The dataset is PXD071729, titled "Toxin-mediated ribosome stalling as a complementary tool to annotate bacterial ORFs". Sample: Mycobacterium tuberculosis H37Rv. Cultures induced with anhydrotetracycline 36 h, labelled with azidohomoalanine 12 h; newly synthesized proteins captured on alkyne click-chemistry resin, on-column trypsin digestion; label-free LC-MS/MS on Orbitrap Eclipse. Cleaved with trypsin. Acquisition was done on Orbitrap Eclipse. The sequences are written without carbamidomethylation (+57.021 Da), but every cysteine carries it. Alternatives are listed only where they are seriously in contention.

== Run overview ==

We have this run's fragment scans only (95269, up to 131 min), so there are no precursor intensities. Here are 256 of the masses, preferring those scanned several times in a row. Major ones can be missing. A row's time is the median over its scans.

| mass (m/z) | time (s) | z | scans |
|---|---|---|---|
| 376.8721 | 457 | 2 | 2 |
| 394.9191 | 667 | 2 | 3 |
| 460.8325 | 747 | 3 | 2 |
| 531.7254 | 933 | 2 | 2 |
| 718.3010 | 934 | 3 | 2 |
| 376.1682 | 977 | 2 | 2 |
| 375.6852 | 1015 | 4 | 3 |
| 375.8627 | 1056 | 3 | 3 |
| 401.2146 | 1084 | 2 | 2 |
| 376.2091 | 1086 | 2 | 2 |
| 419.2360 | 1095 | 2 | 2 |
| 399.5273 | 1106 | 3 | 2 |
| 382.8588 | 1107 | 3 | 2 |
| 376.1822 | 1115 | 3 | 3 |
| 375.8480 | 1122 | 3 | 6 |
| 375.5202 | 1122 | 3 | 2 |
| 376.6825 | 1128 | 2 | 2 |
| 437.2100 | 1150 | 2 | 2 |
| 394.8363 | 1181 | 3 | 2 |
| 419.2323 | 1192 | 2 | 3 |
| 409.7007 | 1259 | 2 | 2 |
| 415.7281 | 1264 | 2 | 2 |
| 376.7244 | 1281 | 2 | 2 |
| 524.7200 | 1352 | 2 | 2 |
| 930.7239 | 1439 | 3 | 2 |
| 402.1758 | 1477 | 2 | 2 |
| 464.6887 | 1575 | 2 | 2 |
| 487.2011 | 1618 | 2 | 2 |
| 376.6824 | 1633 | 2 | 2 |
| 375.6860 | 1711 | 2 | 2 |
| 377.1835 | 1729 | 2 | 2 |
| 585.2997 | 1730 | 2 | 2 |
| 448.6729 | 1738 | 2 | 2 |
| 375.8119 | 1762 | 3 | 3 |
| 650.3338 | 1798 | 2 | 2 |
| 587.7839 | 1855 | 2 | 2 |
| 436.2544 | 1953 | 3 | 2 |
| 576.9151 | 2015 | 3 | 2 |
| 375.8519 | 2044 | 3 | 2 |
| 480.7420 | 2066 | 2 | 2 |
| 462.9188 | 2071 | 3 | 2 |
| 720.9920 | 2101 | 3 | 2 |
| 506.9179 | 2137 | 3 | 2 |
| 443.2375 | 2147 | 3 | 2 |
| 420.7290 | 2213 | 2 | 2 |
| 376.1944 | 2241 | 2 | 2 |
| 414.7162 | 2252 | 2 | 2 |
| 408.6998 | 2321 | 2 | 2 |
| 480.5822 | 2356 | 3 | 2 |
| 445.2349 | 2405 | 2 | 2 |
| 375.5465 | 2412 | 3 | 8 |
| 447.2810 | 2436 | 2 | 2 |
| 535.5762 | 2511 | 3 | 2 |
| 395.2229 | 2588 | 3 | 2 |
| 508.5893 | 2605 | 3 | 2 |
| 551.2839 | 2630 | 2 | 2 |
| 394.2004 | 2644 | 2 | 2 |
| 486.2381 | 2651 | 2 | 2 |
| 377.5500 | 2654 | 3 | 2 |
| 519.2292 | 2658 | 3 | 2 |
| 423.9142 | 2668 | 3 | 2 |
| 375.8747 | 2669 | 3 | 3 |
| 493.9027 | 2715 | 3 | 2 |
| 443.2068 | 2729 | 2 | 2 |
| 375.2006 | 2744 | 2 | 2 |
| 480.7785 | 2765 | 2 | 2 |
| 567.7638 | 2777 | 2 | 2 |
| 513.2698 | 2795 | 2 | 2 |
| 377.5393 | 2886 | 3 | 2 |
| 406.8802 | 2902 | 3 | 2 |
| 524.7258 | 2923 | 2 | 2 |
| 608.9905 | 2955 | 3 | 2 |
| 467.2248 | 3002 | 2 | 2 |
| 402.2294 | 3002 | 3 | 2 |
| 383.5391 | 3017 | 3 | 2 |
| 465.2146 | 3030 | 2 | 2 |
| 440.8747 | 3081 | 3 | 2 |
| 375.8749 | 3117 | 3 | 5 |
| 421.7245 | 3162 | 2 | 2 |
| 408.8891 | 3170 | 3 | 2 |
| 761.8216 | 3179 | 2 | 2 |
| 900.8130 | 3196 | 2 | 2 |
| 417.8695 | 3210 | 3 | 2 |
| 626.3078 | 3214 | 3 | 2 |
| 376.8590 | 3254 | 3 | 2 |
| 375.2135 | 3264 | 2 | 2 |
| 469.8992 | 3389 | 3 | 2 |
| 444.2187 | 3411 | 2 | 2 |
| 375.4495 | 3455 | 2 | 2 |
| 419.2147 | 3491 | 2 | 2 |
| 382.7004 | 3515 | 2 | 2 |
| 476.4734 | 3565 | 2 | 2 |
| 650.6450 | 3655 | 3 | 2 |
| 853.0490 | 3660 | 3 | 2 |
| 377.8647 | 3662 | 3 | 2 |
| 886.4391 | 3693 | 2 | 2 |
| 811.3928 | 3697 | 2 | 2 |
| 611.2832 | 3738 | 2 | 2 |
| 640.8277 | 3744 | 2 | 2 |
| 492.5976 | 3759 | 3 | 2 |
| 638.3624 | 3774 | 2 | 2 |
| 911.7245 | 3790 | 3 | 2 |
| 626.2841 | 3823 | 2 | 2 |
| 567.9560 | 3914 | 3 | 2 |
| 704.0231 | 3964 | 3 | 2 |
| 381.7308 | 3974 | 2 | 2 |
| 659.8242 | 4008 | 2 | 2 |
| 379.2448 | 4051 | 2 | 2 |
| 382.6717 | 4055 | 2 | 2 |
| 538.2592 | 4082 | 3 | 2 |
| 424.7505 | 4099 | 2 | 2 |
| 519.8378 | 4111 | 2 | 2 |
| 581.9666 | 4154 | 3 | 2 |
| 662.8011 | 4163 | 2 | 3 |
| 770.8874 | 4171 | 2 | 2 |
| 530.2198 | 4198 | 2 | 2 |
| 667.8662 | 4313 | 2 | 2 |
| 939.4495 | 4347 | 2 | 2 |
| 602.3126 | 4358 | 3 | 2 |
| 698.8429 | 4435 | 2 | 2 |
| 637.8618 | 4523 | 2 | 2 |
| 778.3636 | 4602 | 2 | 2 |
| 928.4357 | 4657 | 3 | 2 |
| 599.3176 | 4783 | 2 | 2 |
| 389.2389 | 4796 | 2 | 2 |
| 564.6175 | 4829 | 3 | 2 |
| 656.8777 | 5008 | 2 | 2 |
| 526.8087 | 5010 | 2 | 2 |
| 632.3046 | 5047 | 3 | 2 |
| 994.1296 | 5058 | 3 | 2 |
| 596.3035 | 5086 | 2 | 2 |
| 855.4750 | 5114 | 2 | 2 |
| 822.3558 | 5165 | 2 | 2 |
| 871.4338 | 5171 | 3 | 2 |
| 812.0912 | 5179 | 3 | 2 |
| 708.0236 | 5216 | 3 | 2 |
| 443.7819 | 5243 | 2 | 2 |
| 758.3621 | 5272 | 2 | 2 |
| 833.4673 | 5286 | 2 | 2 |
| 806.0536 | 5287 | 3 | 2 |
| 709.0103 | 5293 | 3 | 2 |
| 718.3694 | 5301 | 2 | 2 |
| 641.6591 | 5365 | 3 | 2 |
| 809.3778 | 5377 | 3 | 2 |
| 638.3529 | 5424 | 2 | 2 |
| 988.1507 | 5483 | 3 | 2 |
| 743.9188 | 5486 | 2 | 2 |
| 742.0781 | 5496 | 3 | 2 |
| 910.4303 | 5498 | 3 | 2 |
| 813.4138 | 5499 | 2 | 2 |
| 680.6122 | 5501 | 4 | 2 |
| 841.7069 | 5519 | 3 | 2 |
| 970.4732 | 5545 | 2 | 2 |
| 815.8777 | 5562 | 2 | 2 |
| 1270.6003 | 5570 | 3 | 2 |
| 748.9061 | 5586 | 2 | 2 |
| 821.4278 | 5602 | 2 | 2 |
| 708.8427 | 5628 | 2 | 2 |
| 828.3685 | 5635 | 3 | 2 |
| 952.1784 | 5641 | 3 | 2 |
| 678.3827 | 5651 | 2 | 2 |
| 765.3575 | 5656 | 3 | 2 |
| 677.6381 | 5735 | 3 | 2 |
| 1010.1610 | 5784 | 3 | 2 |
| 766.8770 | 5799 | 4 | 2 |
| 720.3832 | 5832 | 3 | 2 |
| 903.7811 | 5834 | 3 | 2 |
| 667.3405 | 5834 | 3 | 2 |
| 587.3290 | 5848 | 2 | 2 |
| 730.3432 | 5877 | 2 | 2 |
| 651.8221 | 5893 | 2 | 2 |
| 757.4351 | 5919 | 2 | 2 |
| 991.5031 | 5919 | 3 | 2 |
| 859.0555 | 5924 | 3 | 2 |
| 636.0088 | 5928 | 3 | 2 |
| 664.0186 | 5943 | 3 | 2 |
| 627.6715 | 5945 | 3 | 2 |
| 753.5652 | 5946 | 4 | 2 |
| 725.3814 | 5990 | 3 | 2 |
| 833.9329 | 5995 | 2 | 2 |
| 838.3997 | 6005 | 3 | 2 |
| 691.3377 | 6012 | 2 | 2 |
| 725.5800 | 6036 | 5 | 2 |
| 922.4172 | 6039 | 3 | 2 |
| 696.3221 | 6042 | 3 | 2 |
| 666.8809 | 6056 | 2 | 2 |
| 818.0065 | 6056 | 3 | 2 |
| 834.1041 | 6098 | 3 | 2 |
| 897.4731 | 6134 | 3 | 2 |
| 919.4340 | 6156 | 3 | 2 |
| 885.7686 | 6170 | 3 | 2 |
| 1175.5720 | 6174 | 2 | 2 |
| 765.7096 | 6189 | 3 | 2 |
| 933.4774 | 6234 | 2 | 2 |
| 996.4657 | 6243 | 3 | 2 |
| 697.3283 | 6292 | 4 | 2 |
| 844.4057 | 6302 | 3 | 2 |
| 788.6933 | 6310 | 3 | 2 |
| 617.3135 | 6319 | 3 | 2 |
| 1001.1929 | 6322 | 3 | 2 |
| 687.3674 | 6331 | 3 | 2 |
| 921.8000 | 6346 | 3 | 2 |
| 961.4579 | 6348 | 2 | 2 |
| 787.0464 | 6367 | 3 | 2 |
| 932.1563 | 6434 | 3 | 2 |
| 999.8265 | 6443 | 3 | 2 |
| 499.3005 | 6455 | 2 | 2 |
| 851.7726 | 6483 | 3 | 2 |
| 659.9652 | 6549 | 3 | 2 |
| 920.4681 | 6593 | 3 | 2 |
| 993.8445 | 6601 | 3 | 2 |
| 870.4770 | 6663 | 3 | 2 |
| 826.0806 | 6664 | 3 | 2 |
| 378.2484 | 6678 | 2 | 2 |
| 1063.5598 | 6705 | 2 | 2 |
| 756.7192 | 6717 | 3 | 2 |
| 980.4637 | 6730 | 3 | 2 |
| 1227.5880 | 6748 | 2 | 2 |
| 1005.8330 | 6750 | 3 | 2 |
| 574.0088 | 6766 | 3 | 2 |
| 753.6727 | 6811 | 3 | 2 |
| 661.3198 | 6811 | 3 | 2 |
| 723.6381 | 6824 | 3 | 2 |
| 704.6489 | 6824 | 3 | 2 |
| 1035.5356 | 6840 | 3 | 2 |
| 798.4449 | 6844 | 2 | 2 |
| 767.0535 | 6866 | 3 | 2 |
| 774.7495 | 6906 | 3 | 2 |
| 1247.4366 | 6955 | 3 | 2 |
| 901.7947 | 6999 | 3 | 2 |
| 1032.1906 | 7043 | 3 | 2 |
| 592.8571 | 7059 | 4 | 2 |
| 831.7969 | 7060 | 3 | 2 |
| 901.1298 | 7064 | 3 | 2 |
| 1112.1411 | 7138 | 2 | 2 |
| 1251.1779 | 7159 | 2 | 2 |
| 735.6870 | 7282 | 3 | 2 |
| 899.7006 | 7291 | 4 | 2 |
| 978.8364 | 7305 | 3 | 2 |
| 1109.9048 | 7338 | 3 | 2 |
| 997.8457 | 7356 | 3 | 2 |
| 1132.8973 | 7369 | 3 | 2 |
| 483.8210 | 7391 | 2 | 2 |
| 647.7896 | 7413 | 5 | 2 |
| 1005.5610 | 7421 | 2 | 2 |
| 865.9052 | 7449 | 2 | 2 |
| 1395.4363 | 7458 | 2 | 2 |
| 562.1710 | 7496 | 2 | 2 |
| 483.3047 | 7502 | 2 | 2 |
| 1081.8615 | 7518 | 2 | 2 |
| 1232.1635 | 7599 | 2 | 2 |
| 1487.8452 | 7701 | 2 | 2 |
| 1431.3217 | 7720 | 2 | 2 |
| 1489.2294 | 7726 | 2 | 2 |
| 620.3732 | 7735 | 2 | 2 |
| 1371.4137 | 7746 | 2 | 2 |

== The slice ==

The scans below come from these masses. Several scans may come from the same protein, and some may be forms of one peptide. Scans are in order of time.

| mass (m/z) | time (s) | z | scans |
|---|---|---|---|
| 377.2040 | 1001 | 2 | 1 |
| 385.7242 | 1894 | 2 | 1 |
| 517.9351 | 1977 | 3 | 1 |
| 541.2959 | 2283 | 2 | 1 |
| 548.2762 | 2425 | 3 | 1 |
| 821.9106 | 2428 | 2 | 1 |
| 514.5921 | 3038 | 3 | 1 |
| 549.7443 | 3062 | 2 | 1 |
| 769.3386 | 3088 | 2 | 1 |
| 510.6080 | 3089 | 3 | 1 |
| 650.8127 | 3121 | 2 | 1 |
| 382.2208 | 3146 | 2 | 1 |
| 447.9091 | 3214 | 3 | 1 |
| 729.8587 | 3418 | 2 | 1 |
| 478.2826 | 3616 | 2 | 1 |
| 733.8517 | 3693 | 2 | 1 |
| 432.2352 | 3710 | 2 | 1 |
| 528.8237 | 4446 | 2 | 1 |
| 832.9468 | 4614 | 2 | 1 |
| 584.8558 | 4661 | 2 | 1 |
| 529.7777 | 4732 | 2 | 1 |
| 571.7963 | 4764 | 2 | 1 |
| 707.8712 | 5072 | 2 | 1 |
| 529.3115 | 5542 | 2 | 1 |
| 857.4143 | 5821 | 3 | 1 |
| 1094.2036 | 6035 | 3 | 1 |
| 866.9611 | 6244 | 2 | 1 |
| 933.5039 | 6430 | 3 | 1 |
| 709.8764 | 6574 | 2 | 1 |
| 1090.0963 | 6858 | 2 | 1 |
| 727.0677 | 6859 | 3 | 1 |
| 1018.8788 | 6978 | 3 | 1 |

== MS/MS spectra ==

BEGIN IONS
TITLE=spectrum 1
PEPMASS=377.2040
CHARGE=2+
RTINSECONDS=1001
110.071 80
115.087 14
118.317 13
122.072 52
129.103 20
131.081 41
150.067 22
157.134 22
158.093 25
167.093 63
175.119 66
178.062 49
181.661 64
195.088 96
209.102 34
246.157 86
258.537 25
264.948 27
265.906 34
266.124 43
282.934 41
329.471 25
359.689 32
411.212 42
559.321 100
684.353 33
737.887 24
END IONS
Interpretation: GHAIEAR
Chance of being right: 90%
Next best: none close
From: Biotin-dependent 3-methylcrotonyl-coenzyme A carboxylase alpha1 subunit (accA1, P9WPQ3)
Assigned peaks: y1 175.119 | y2 246.157 | y5 559.321 | b2 195.088 | b3 266.124 | y1-NH3 158.093 | a2 167.093 | internal HA 209.102 | Imm-H 110.071

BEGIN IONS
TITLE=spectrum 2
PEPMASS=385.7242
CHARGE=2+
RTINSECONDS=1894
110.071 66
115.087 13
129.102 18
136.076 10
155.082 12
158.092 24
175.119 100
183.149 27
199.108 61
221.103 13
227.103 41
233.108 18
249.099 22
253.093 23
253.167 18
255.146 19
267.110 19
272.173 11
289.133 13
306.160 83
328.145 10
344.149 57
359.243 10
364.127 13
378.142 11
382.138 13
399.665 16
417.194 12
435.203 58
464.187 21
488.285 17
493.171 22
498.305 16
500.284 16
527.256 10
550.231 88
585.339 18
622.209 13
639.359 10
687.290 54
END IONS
Interpretation: PILANDK
Chance of being right: 35%
Next best: none close
From: UPF0336 protein Rv0504c (Rv0504c, P9WFK3), if the peptide is right
Assigned peaks: y1-H2O 129.102 | a2 183.149

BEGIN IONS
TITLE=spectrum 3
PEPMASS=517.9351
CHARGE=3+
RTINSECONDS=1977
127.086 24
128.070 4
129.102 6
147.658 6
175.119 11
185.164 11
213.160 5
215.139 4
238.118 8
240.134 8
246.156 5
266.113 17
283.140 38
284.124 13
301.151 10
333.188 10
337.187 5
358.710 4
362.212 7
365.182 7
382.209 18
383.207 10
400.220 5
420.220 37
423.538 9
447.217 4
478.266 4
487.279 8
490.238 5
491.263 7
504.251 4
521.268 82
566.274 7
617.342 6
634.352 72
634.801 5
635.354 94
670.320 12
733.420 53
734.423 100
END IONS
Interpretation: VIAHGADREEALDR
Chance of being right: 90%
Next best: none close
From: Biotin-dependent 3-methylcrotonyl-coenzyme A carboxylase alpha1 subunit (accA1, P9WPQ3)
Assigned peaks: y1 175.119 | y10(2+) 566.274 | y11(2+) 634.801 | y11(3+) 423.538 | y12(2+) 670.320 | y12(3+) 447.217 | b2 213.160 | a2 185.164

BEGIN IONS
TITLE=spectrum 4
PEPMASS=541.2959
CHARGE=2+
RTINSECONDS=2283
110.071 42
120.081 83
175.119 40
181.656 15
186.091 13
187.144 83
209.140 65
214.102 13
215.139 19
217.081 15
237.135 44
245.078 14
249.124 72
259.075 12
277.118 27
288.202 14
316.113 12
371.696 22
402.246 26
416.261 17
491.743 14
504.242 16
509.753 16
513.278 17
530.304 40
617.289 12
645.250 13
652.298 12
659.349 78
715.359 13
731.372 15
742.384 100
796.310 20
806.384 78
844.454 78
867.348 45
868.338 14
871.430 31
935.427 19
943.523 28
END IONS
Interpretation: HVLEADAAVR with an M+1 precursor
Chance of being right: 99%
Next best: none close
From: Biotin-dependent 3-methylcrotonyl-coenzyme A carboxylase alpha1 subunit (accA1, P9WPQ3)
Assigned peaks: y1 175.119 | y4 416.261 | y7 731.372 | y8 844.454 | y9 943.523 | b2 237.135 | y5-H2O 513.278 | a2 209.140 | internal EAD 316.113 | Imm-H 110.071

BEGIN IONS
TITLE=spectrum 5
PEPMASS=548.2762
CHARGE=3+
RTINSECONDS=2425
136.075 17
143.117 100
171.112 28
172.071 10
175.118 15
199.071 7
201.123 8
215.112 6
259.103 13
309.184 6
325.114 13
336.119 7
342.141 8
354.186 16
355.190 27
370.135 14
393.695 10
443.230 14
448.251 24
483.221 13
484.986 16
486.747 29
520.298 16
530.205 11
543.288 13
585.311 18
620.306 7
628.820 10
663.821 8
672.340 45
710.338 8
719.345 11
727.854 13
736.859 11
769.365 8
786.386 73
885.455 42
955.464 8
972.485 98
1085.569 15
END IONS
Interpretation: AVESGNLSVNSHSSVR
Chance of being right: 99%
Next best: none close
From: Putative succinate-semialdehyde dehydrogenase [NADP(+)] 2 (aldC, O33340)
Assigned peaks: y1 175.118 | y4 448.251 | y5 585.311 | y6 672.340 | y7 786.386 | y7(2+) 393.695 | y8 885.455 | y8(2+) 443.230 | y9 972.485 | y9(2+) 486.747 | y10 1085.569 | y10(2+) 543.288 | y12(2+) 628.820 | y14(2+) 736.859 | b2 171.112 | y7-NH3 769.365 | y9-NH3 955.464 | y12-NH3(2+) 620.306 | y13-NH3(2+) 663.821 | y14-H2O(2+) 727.854 | a2 143.117 | internal GN 172.071 | internal LS 201.123 | internal SGN 259.103

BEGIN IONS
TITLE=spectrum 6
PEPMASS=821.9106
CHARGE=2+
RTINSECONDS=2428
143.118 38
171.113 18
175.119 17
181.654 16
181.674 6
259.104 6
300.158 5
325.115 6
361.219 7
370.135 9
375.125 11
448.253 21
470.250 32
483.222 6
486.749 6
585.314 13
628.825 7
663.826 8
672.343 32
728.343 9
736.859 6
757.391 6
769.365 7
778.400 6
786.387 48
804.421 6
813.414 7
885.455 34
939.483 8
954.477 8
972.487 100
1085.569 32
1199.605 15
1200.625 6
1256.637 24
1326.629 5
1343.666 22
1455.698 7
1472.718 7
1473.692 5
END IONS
Same neutral mass as scan 5, at another charge and at about the same time. Recurring here: that scan's y6, y7, y8, y9, y9(2+), y10, y12(2+) and y14(2+).
Interpretation: AVESGNLSVNSHSSVR
Chance of being right: 99%
Next best: none close
From: Putative succinate-semialdehyde dehydrogenase [NADP(+)] 2 (aldC, O33340)
Assigned peaks: y1 175.119 | y3 361.219 | y4 448.253 | y5 585.314 | y6 672.343 | y7 786.387 | y8 885.455 | y9 972.487 | y9(2+) 486.749 | y10 1085.569 | y11 1199.605 | y12 1256.637 | y12(2+) 628.825 | y13 1343.666 | y14 1472.718 | y14(2+) 736.859 | b2 171.113 | b3 300.158 | y7-NH3 769.365 | y9-H2O 954.477 | y13-NH3 1326.629 | y13-NH3(2+) 663.826 | y14-NH3 1455.698 | y14-NH3(2+) 728.343 | a2 143.118 | internal SGN 259.104

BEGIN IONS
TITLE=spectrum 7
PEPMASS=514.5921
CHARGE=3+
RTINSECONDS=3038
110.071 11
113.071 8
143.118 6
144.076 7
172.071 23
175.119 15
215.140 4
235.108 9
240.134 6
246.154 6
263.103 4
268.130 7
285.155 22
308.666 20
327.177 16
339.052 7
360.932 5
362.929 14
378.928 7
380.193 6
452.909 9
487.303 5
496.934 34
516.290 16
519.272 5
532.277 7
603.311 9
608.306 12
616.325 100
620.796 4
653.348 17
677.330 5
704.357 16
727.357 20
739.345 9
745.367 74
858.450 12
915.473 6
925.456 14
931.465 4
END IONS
Interpretation: LEHVEMVTADQAAK
Chance of being right: 90%
Next best: none close
From: Conserved protein (Rv2052c, O53494)
Assigned peaks: y5 532.277 | y6 603.311 | y7 704.357 | b3 380.193 | b4(2+) 240.134 | b5 608.306 | b6 739.345 | a2 215.140 | Imm-H 110.071
Looks chimeric with: NGIEPCIAR [z=2] - b2 172.071 | y1 175.119 | y2 246.154 | b3 285.155 | y4 519.272 | y5 616.325 | y6 745.367 | y7 858.450 | y8 915.473

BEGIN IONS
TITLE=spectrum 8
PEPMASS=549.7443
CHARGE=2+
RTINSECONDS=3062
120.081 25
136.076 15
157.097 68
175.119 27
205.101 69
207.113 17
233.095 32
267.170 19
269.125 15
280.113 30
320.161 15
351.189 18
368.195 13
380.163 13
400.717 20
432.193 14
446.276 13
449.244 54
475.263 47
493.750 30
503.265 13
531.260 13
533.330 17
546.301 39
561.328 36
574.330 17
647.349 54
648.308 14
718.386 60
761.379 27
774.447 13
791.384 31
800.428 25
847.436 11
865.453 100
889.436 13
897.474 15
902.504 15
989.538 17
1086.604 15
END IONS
Interpretation: CFSTWNQR
Chance of being right: 30%
Next best: none close
From: Possible transcriptional regulatory protein (Possibly TetR/AcrR-family) (Rv0328, O07252), if the peptide is right
Assigned peaks: y1 175.119 | y6 791.384 | a2 280.113 | Imm-F 120.081
Looks chimeric with: TMFATAGAATR [z=2] - b2 233.095 | b3 380.163 | y5 475.263 | y6 546.301 | y7 647.349 | y8 718.386 | y9 865.453

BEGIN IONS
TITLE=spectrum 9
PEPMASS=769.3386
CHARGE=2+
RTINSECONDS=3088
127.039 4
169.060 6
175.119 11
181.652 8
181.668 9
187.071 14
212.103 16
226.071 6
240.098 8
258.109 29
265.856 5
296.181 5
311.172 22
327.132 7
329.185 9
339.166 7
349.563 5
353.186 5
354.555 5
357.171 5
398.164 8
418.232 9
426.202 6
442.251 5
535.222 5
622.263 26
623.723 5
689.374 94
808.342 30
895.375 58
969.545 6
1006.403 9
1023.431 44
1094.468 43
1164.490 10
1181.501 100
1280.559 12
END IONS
Interpretation: EGAVSAQSWSACER
Chance of being right: 99%
Next best: none close
From: Conserved protein (Rv1531, O53905)
Assigned peaks: y1 175.119 | y5 622.263 | y6 808.342 | y7 895.375 | y8 1023.431 | y9 1094.468 | y10 1181.501 | y11 1280.559 | b2 187.071 | b3 258.109 | y8-NH3 1006.403 | b2-H2O 169.060 | b3-H2O 240.098 | b4-H2O 339.166 | b5-H2O 426.202 | internal AVSA 329.185

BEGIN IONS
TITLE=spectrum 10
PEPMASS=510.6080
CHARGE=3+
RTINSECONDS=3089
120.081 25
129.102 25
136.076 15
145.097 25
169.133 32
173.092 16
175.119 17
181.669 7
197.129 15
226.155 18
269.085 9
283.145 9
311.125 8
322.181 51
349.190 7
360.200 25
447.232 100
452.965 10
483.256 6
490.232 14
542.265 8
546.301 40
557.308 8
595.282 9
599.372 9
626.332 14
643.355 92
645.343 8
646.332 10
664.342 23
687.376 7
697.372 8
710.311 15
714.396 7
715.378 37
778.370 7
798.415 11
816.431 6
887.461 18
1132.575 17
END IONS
Interpretation: TAPKPSFSAPVSGAGR
Chance of being right: 99%
Next best: none close
From: ATP-dependent DNA helicase UvrD1 (uvrD1, P9WMQ1)
Assigned peaks: y1 175.119 | y4 360.200 | y5 447.232 | y6 546.301 | y7 643.355 | y7(2+) 322.181 | y8 714.396 | y12 1132.575 | b2 173.092 | b8 816.431 | b9 887.461 | y7-NH3 626.332 | y8-NH3 697.372 | y8-NH3(2+) 349.190 | b8-H2O 798.415 | a2 145.097 | internal PV-CO 169.133 | internal PV 197.129 | internal PK 226.155 | internal PSFSA 490.232 | internal PKPSF 557.308 | Imm-F 120.081

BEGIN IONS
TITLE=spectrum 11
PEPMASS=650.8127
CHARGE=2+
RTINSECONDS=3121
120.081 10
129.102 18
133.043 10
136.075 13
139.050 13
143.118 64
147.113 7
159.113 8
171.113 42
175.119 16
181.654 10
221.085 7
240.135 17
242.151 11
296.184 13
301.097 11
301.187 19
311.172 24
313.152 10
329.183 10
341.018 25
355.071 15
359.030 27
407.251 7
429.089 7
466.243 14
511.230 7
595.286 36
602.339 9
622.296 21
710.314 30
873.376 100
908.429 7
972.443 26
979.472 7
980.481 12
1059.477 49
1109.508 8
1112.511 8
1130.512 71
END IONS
Interpretation: AVASVYDEYQR
Chance of being right: 99%
Next best: none close
From: ATP-dependent DNA helicase UvrD1 (uvrD1, P9WMQ1)
Assigned peaks: y1 175.119 | y3 466.243 | y4 595.286 | y5 710.314 | y6 873.376 | y7 972.443 | y8 1059.477 | y9 1130.512 | b2 171.113 | b3 242.151 | b4 329.183 | y9-H2O 1112.511 | b4-H2O 311.172 | a2 143.118 | a4 301.187 | Imm-Y 136.075

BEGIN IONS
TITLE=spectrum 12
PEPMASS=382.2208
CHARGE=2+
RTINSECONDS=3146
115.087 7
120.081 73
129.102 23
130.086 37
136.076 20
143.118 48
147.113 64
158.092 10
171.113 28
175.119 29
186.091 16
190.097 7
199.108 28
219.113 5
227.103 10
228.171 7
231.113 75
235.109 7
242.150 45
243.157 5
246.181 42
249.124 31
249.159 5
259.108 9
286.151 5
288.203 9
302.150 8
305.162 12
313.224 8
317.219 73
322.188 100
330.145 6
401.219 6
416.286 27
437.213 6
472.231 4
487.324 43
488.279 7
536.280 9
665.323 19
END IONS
Interpretation: EFAVAVK
Chance of being right: 99%
Next best: none close
From: UPF0336 protein Rv0504c (Rv0504c, P9WFK3)
Assigned peaks: y1 147.113 | y2 246.181 | y3 317.219 | y4 416.286 | y5 487.324 | y1-H2O 129.102 | y1-NH3 130.086 | y2-H2O 228.171 | b2-H2O 259.108 | b3-H2O 330.145 | a2 249.124 | internal AV-CO 143.118 | internal AV 171.113 | internal FA 219.113 | internal AVA 242.150 | Imm-F 120.081

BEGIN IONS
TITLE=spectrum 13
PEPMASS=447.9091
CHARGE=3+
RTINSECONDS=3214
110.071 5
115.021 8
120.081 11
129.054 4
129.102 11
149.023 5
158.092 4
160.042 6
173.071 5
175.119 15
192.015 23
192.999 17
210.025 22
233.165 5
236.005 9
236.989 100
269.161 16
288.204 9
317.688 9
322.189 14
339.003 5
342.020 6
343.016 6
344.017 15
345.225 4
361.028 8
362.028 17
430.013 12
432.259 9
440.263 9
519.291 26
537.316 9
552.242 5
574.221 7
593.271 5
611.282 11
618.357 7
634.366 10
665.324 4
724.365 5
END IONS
Interpretation: IDSHSALVSSGLR
Chance of being right: 99%
Next best: none close
From: Conserved protein (Rv2052c, O53494)
Assigned peaks: y1 175.119 | y2 288.204 | y3 345.225 | y4 432.259 | y5 519.291 | y6 618.357 | b6 611.282 | b7 724.365 | y1-NH3 158.092 | b6-H2O 593.271 | Imm-H 110.071

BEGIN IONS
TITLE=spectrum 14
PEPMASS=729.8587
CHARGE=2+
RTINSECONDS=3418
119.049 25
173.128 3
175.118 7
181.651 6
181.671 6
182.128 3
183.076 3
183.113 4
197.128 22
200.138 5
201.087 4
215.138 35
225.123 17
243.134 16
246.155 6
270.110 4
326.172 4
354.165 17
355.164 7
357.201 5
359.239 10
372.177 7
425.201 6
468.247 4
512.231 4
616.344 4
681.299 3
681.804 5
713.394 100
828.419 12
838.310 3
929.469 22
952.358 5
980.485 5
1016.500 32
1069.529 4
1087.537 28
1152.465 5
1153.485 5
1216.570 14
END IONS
Interpretation: ELEASTDPQELAR
Chance of being right: 99%
Next best: none close
From: ATP-dependent DNA helicase UvrD1 (uvrD1, P9WMQ1)
Assigned peaks: y1 175.118 | y2 246.155 | y3 359.239 | y5 616.344 | y6 713.394 | y6(2+) 357.201 | y7 828.419 | y8 929.469 | y9 1016.500 | y10 1087.537 | y11 1216.570 | b2 243.134 | b3 372.177 | y10-H2O 1069.529 | b2-H2O 225.123 | b3-H2O 354.165 | b4-H2O 425.201 | b5-H2O 512.231 | a2 215.138 | internal EA-H2O 183.076 | internal EA 201.087 | internal PQE 355.164 | internal PQEL 468.247

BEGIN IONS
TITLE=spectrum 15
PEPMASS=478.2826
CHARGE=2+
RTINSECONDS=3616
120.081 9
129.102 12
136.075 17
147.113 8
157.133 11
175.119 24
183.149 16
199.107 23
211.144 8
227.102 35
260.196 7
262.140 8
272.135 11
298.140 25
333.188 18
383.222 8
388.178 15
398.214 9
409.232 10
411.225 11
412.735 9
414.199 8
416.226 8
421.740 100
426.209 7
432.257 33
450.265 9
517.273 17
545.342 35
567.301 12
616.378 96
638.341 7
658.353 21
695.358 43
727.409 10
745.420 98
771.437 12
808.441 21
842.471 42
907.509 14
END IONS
Interpretation: LPEALVSAR
Chance of being right: 99%
Next best: none close
From: Biotin-dependent 3-methylcrotonyl-coenzyme A carboxylase alpha1 subunit (accA1, P9WPQ3)
Assigned peaks: y1 175.119 | y3 333.188 | y4 432.257 | y5 545.342 | y6 616.378 | y7 745.420 | y8 842.471 | y8(2+) 421.740 | b2 211.144 | b4 411.225 | y7-H2O 727.409 | y8-H2O(2+) 412.735 | a2 183.149 | internal PE-CO 199.107 | internal PE 227.102 | internal PEA 298.140
Looks chimeric with: IGDAAVVIGASAPHR [z=3] - y3 409.232 | y5 567.301 | y6 638.341 | y7 695.358 | y8 808.441 | y9 907.509

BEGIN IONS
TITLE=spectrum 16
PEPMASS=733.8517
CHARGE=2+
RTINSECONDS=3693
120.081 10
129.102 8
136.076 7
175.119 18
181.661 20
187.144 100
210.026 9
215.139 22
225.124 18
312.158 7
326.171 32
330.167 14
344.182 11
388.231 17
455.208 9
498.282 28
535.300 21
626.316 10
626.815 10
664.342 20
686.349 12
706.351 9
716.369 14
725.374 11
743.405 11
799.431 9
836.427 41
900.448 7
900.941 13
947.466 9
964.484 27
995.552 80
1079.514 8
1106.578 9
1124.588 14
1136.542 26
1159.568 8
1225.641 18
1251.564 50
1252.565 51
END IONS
Interpretation: not identified
Some peaks fit a peptide that may have been co-isolated: TLDGDQTAEFGGVR [z=2] - y1 175.119 | b2 215.139 | b3 330.167 | y4 388.231 | y5 535.300 | y6 664.342 | y8 836.427 | y9 964.484 | y10 1079.514 | y12 1251.564

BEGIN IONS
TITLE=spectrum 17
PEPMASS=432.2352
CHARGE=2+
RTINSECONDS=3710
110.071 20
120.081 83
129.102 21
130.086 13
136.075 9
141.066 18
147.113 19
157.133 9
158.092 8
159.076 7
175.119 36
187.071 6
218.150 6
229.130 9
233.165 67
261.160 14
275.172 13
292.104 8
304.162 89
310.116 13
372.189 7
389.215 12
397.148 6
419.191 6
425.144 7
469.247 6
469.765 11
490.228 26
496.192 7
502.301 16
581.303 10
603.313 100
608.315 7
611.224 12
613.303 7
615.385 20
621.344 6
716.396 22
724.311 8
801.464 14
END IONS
Interpretation: FLLADER
Chance of being right: 99%
Next best: none close
From: Biotin-dependent 3-methylcrotonyl-coenzyme A carboxylase alpha1 subunit (accA1, P9WPQ3)
Assigned peaks: y1 175.119 | y2 304.162 | y3 419.191 | y4 490.228 | y5 603.313 | y6 716.396 | b2 261.160 | y1-NH3 158.092 | a2 233.165 | internal AD-CO 159.076 | internal AD 187.071 | Imm-F 120.081

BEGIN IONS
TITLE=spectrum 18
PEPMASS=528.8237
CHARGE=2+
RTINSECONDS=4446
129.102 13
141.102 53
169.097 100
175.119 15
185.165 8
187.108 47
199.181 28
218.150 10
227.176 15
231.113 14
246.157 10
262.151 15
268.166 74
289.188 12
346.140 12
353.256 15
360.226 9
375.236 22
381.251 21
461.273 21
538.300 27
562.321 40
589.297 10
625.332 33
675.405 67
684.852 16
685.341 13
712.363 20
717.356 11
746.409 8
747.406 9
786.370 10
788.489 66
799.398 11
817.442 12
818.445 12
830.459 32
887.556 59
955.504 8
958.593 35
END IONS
Interpretation: LLANAISNLK
Chance of being right: 60%
Next best: none close
From: ATP-dependent DNA helicase UvrD1 (uvrD1, P9WMQ1), if the peptide is right
Assigned peaks: y4 461.273 | y8 830.459 | b2 227.176 | y1-H2O 129.102 | a2 199.181

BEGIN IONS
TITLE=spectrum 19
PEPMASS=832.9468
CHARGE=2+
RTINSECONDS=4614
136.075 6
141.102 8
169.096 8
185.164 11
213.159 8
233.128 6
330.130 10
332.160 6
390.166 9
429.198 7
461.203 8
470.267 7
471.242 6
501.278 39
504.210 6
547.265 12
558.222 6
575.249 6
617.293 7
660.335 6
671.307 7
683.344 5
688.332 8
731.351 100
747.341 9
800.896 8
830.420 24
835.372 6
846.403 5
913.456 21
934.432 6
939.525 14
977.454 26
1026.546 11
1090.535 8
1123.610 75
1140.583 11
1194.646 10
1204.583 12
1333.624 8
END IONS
Interpretation: VIEEAPSPLLDPQTR
Chance of being right: 90%
Next best: none close
From: Biotin-dependent 3-methylcrotonyl-coenzyme A carboxylase alpha1 subunit (accA1, P9WPQ3)
Assigned peaks: y4 501.278 | y8 939.525 | y8(2+) 470.267 | y10 1123.610 | y11 1194.646 | b2 213.159 | b4 471.242 | a2 185.164 | internal EEA 330.130
Looks chimeric with: APYENLM(ox)VPSPSMGR [z=2] - b2 169.096 | b3 332.160 | b4 461.203 | y5 547.265 | b5 575.249 | b6 688.332 | y7 731.351 | y8 830.420 | b8 934.432 | y9 977.454 | y10 1090.535 | y11 1204.583 | y12 1333.624

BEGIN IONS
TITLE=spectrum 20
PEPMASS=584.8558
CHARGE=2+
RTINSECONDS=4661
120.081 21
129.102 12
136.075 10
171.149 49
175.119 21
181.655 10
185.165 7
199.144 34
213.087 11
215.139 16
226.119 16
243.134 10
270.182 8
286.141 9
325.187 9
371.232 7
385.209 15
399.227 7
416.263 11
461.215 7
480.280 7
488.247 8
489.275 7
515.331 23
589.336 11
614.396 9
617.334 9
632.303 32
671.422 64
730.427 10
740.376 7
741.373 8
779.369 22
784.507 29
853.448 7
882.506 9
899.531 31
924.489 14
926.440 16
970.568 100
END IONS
Interpretation: VVADLGVVAVAR
Chance of being right: 99%
Next best: none close
From: Conserved protein (Rv2052c, O53494)
Assigned peaks: y1 175.119 | y4 416.263 | y5 515.331 | y6 614.396 | y7 671.422 | y8 784.507 | y9 899.531 | y10 970.568 | b2 199.144 | b3 270.182 | b4 385.209 | y9-NH3 882.506 | b5-H2O 480.280 | a2 171.149 | internal VAD 286.141 | internal VADL 399.227
Looks chimeric with: ELFFGSPESR [z=2] - b2 243.134 | y4 488.247 | y6 632.303 | y7 779.369 | y8 926.440

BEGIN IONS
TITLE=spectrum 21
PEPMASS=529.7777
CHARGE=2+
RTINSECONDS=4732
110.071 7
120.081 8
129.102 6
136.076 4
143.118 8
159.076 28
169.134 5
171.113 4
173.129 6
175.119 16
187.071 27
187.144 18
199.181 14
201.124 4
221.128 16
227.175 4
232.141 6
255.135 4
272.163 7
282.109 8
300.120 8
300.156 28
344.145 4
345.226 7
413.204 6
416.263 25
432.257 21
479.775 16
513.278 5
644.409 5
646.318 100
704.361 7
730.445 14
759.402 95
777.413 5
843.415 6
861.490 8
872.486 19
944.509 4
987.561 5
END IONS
Interpretation: DALLDDALGR
Chance of being right: 99%
Next best: none close
From: Possible transcriptional regulatory protein (Possibly TetR/AcrR-family) (Rv0328, O07252)
Assigned peaks: y1 175.119 | y2 232.141 | y3 345.226 | y4 416.263 | y6 646.318 | y7 759.402 | y8 872.486 | b2 187.071 | b3 300.156 | y5-H2O 513.278 | a2 159.076 | a3 272.163 | internal LG-CO 143.118 | internal LG 171.113 | internal LL-CO 199.181 | internal LL 227.175 | internal LDD 344.145

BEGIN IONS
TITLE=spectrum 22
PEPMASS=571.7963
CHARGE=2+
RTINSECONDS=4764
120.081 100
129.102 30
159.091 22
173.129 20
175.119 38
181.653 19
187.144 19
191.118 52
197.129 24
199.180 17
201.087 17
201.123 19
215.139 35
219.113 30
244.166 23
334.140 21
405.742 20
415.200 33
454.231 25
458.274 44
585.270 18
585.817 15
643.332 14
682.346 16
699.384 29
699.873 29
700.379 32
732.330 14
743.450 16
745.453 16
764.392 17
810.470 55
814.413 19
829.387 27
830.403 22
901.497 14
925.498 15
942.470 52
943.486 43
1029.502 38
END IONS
Interpretation: LSGADFTLYR
Chance of being right: 99%
Next best: none close
From: Putative 8-amino-7-oxononanoate synthase 2 (bioF2, P9WQ85)
Assigned peaks: y1 175.119 | y5 699.384 | y6 814.413 | y8 942.470 | y9 1029.502 | b2 201.123 | a2 173.129 | internal ADF 334.140 | Imm-F 120.081

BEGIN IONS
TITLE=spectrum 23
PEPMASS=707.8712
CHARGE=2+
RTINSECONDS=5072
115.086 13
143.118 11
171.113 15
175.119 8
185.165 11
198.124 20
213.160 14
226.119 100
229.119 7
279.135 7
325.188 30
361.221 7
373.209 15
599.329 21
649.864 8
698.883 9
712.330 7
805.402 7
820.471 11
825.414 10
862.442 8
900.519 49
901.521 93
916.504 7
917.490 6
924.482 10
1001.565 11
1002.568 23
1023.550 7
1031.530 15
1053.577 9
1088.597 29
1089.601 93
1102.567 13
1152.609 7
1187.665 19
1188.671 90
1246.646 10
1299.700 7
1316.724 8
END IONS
Interpretation: PAPDDVLAAGGLYR
Chance of being right: 50%
Next best: none close
From: Biotin-dependent 3-methylcrotonyl-coenzyme A carboxylase alpha1 subunit (accA1, P9WPQ3), if the peptide is right
Assigned peaks: y1 175.119 | y8 820.471 | y12 1246.646

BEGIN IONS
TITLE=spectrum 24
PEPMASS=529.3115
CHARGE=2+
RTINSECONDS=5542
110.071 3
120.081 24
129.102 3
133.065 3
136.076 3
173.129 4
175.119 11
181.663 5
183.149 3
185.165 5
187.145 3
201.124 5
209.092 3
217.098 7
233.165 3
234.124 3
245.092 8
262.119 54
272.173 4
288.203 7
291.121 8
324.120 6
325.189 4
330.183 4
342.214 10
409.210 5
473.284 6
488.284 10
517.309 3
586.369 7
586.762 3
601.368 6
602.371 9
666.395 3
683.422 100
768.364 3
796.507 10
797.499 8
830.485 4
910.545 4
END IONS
Interpretation: FNIPINIAR
Chance of being right: 99%
Next best: none close
From: UPF0336 protein Rv0504c (Rv0504c, P9WFK3)
Assigned peaks: y1 175.119 | y4 473.284 | y5 586.369 | y6 683.422 | y6(2+) 342.214 | y7 796.507 | y8 910.545 | b2 262.119 | y6-NH3 666.395 | b2-NH3 245.092 | a2 234.124 | internal NIP 325.189 | Imm-F 120.081

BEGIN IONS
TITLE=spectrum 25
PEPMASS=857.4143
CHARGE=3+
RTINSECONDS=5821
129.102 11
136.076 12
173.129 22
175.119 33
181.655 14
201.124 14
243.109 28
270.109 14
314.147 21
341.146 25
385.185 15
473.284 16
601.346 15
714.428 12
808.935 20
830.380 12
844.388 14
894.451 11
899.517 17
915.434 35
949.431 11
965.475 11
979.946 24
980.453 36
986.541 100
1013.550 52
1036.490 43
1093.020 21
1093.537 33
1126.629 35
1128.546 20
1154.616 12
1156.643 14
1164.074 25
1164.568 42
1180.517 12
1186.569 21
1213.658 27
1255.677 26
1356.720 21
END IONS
Interpretation: NQAALIEGLNSNFSIYDADDSRR with an M+1 precursor
Chance of being right: 90%
Next best: none close
From: ATP-dependent DNA helicase UvrD1 (uvrD1, P9WMQ1)
Assigned peaks: y1 175.119 | y14(2+) 830.380 | y16(2+) 915.434 | y17(2+) 979.946 | y18(2+) 1036.490 | y19(2+) 1093.020 | y20(2+) 1128.546 | y21(2+) 1164.074 | b2 243.109 | b3 314.147 | b4 385.185 | y10-NH3 1180.517 | Imm-Y 136.076 | y17(2+) iso1 980.453 | y21(2+) iso1 1164.568

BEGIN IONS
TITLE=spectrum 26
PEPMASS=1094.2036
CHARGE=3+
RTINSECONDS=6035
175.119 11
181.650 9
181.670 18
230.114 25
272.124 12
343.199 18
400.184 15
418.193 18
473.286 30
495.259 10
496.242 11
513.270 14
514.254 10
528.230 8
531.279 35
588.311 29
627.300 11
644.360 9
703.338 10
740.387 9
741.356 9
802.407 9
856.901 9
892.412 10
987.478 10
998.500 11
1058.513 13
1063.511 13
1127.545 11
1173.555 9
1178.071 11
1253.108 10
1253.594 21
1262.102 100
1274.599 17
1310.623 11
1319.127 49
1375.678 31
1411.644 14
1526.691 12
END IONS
Interpretation: STTQLINPATEEVLASVDHTDANAVDDAVQR
Chance of being right: 99%
Next best: none close
From: Putative succinate-semialdehyde dehydrogenase [NADP(+)] 2 (aldC, O33340)
Assigned peaks: y1 175.119 | y4 473.286 | y5 588.311 | y6 703.338 | y7 802.407 | y9 987.478 | y10 1058.513 | y11 1173.555 | y12 1274.599 | y13 1411.644 | y14 1526.691 | y16(2+) 856.901 | y17(2+) 892.412 | y19(2+) 998.500 | y21(2+) 1127.545 | y22(2+) 1178.071 | y24(2+) 1262.102 | y25(2+) 1319.127 | y26(2+) 1375.678 | b4 418.193 | b5 531.279 | b6 644.360 | y24-H2O(2+) 1253.108 | y24-NH3(2+) 1253.594 | y25-NH3(2+) 1310.623 | b3-H2O 272.124 | b4-H2O 400.184 | b5-H2O 513.270 | b5-NH3 514.254 | b7-H2O 740.387 | internal TQ 230.114 | internal TQL 343.199 | internal PATEE 528.230 | internal PATEEV 627.300

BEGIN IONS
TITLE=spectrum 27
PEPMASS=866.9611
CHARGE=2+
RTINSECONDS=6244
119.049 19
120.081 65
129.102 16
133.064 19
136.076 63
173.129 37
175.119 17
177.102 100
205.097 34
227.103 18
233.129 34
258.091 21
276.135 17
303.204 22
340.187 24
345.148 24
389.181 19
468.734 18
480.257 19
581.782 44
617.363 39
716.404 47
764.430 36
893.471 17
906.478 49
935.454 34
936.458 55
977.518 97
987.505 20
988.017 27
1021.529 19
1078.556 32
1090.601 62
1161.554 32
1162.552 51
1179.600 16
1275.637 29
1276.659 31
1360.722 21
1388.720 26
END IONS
Interpretation: AALSNWIAGQAAVFGTR
Chance of being right: 90%
Next best: none close
From: Putative oxidoreductase Rv1856c (Rv1856c, P9WGQ1)
Assigned peaks: y1 175.119 | y4 480.257 | y9 906.478 | y10 977.518 | y11 1090.601 | Imm-F 120.081

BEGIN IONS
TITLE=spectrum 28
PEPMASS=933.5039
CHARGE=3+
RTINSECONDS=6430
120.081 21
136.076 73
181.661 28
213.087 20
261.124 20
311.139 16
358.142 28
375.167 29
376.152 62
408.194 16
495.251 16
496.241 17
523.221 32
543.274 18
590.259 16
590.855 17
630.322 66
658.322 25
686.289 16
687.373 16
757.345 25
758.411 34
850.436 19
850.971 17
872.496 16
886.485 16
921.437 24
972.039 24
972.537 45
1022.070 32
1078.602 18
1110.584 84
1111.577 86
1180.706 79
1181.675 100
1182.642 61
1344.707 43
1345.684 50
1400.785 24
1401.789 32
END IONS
Interpretation: AGLTDDALVTAAAEVGYPVLIKPSAGGGGK
Chance of being right: 60%
Next best: none close
From: Biotin-dependent 3-methylcrotonyl-coenzyme A carboxylase alpha1 subunit (accA1, P9WPQ3), if the peptide is right
Assigned peaks: y8 630.322 | y9 758.411 | y13 1180.706 | y13(2+) 590.855 | y15 1400.785 | y21(2+) 972.039 | Imm-Y 136.076 | y21(2+) iso1 972.537 | y15 iso1 1401.789

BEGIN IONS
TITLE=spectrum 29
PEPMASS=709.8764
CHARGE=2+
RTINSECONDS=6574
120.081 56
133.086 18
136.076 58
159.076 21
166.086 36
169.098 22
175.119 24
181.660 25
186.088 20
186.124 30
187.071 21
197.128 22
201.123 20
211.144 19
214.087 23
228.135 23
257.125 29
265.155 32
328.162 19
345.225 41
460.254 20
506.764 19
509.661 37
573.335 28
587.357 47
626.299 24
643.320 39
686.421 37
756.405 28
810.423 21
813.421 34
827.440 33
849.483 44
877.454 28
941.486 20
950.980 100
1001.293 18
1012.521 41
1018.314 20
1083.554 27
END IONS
Interpretation: AALSNWIAGQAAVF
Chance of being right: 99%
Next best: none close
From: Putative oxidoreductase Rv1856c (Rv1856c, P9WGQ1)
Assigned peaks: y1 166.086 | y2 265.155 | b6 643.320 | b7 756.405 | b8 827.440 | b10 1012.521 | b11 1083.554 | b6-NH3 626.299 | internal AGQ 257.125 | internal AGQA 328.162 | Imm-F 120.081

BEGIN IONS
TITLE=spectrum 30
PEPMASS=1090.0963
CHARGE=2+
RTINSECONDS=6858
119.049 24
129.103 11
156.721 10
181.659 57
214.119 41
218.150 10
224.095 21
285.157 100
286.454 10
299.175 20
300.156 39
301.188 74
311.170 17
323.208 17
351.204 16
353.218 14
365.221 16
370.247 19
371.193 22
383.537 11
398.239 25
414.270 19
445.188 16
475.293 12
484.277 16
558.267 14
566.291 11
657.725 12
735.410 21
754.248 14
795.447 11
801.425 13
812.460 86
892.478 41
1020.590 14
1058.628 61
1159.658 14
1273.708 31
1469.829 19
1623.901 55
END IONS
Interpretation: LGELAVEAGLDEDLLQVLPGK
Chance of being right: 60%
Next best: none close
From: Putative succinate-semialdehyde dehydrogenase [NADP(+)] 2 (aldC, O33340), if the peptide is right
Assigned peaks: y3 301.188 | y4 414.270 | b3 300.156 | b5 484.277 | y1-H2O 129.103

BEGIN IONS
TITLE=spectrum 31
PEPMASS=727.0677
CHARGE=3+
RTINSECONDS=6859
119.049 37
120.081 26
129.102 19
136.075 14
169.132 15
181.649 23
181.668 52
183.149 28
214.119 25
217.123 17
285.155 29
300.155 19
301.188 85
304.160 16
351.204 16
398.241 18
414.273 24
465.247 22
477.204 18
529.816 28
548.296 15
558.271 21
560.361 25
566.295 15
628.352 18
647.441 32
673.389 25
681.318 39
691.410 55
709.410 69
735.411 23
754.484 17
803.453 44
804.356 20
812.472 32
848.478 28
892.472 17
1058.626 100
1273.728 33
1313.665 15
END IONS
Interpretation: LGELAVEAGLDEDLLQVLPGK
Chance of being right: 90%
Next best: none close
From: Putative succinate-semialdehyde dehydrogenase [NADP(+)] 2 (aldC, O33340)
Assigned peaks: y3 301.188 | y4 414.273 | y7 754.484 | b3 300.155 | y1-H2O 129.102
Looks chimeric with: VNALCPGPVNTPLLQELFAK [z=3] - b2 214.119 | b3 285.155 | b4 398.241 | b5 558.271 | y9 1058.626

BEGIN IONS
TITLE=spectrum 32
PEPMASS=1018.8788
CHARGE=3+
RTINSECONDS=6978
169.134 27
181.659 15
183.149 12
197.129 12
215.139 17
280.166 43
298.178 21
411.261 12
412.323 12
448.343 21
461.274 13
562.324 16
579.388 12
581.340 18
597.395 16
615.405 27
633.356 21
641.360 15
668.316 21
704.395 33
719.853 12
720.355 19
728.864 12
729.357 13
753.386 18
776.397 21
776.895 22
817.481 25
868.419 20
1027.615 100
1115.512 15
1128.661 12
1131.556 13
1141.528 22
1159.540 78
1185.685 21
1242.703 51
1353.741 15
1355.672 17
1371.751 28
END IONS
Interpretation: none found

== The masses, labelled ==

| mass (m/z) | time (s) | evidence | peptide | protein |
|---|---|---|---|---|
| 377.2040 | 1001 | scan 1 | GHAIEAR | accA1 |
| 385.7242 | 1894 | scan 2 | PILANDK (only a guess) | Rv0504c, if the peptide is right |
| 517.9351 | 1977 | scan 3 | VIAHGADREEALDR | accA1 |
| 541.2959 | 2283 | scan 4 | HVLEADAAVR with an M+1 precursor | accA1 |
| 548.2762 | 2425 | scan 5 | AVESGNLSVNSHSSVR | aldC |
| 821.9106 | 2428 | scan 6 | AVESGNLSVNSHSSVR | aldC |
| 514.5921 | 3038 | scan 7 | LEHVEMVTADQAAK | Conserved protein (O53494) |
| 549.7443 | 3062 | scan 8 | CFSTWNQR (only a guess) | Possible transcriptional regulatory protein (Possibly TetR/AcrR-family) (O07252), if the peptide is right |
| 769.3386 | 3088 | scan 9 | EGAVSAQSWSACER | Conserved protein (O53905) |
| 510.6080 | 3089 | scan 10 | TAPKPSFSAPVSGAGR | uvrD1 |
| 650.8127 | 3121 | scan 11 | AVASVYDEYQR | uvrD1 |
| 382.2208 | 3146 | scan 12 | EFAVAVK | Rv0504c |
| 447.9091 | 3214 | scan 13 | IDSHSALVSSGLR | Conserved protein (O53494) |
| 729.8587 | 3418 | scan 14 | ELEASTDPQELAR | uvrD1 |
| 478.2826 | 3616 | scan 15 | LPEALVSAR | accA1 |
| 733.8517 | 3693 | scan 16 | not assigned | - |
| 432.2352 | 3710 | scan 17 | FLLADER | accA1 |
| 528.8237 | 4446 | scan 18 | LLANAISNLK (uncertain) | uvrD1, if the peptide is right |
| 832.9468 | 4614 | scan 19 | VIEEAPSPLLDPQTR | accA1 |
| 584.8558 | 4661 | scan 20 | VVADLGVVAVAR | Conserved protein (O53494) |
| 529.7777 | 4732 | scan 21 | DALLDDALGR | Possible transcriptional regulatory protein (Possibly TetR/AcrR-family) (O07252) |
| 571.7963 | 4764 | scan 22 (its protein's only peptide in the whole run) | LSGADFTLYR | bioF2 (rests on one peptide) |
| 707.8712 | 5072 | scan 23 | PAPDDVLAAGGLYR (uncertain) | accA1, if the peptide is right |
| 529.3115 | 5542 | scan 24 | FNIPINIAR | Rv0504c |
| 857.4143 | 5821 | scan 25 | NQAALIEGLNSNFSIYDADDSRR with an M+1 precursor | uvrD1 |
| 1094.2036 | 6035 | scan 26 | STTQLINPATEEVLASVDHTDANAVDDAVQR | aldC |
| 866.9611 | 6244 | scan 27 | AALSNWIAGQAAVFGTR | Rv1856c |
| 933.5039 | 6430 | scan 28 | AGLTDDALVTAAAEVGYPVLIKPSAGGGGK (uncertain) | accA1, if the peptide is right |
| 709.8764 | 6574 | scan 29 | AALSNWIAGQAAVF | Rv1856c |
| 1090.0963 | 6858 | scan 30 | LGELAVEAGLDEDLLQVLPGK (uncertain) | aldC, if the peptide is right |
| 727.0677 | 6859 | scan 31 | LGELAVEAGLDEDLLQVLPGK | aldC |
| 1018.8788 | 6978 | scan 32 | not assigned | - |

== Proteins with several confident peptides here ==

- Scans 1, 3, 4, 15, 17 and 19: 6 peptides of Biotin-dependent 3-methylcrotonyl-coenzyme A carboxylase alpha1 subunit (accA1, P9WPQ3). These scans cover residues 41-50, 177-185, 238-252, 334-340, 391-404 and 426-432 of its 654 residues. Scans 23 and 28 may belong here too.
- Scans 5, 6, 26 and 31: 3 peptides of Putative succinate-semialdehyde dehydrogenase [NADP(+)] 2 (aldC, O33340). These scans cover residues 2-32, 166-186 and 401-416 of its 455 residues. Scan 30 may belong here too.
- Scans 7, 13 and 20: 3 peptides of Conserved protein (Rv2052c, O53494). These scans cover residues 141-153, 335-346 and 351-364 of its 534 residues.
- Scans 10, 11, 14 and 25: 4 peptides of ATP-dependent DNA helicase UvrD1 (uvrD1, P9WMQ1). These scans cover residues 113-135, 187-197, 520-532 and 685-700 of its 771 residues. Scan 18 may belong here too.
- Scans 12 and 24: 2 peptides of UPF0336 protein Rv0504c (Rv0504c, P9WFK3). These scans cover residues 30-36 and 78-86 of its 166 residues. Scan 2 may belong here too.
- Scans 27 and 29: 2 peptides of Putative oxidoreductase Rv1856c (Rv1856c, P9WGQ1). These scans cover residues 145-161 of its 223 residues.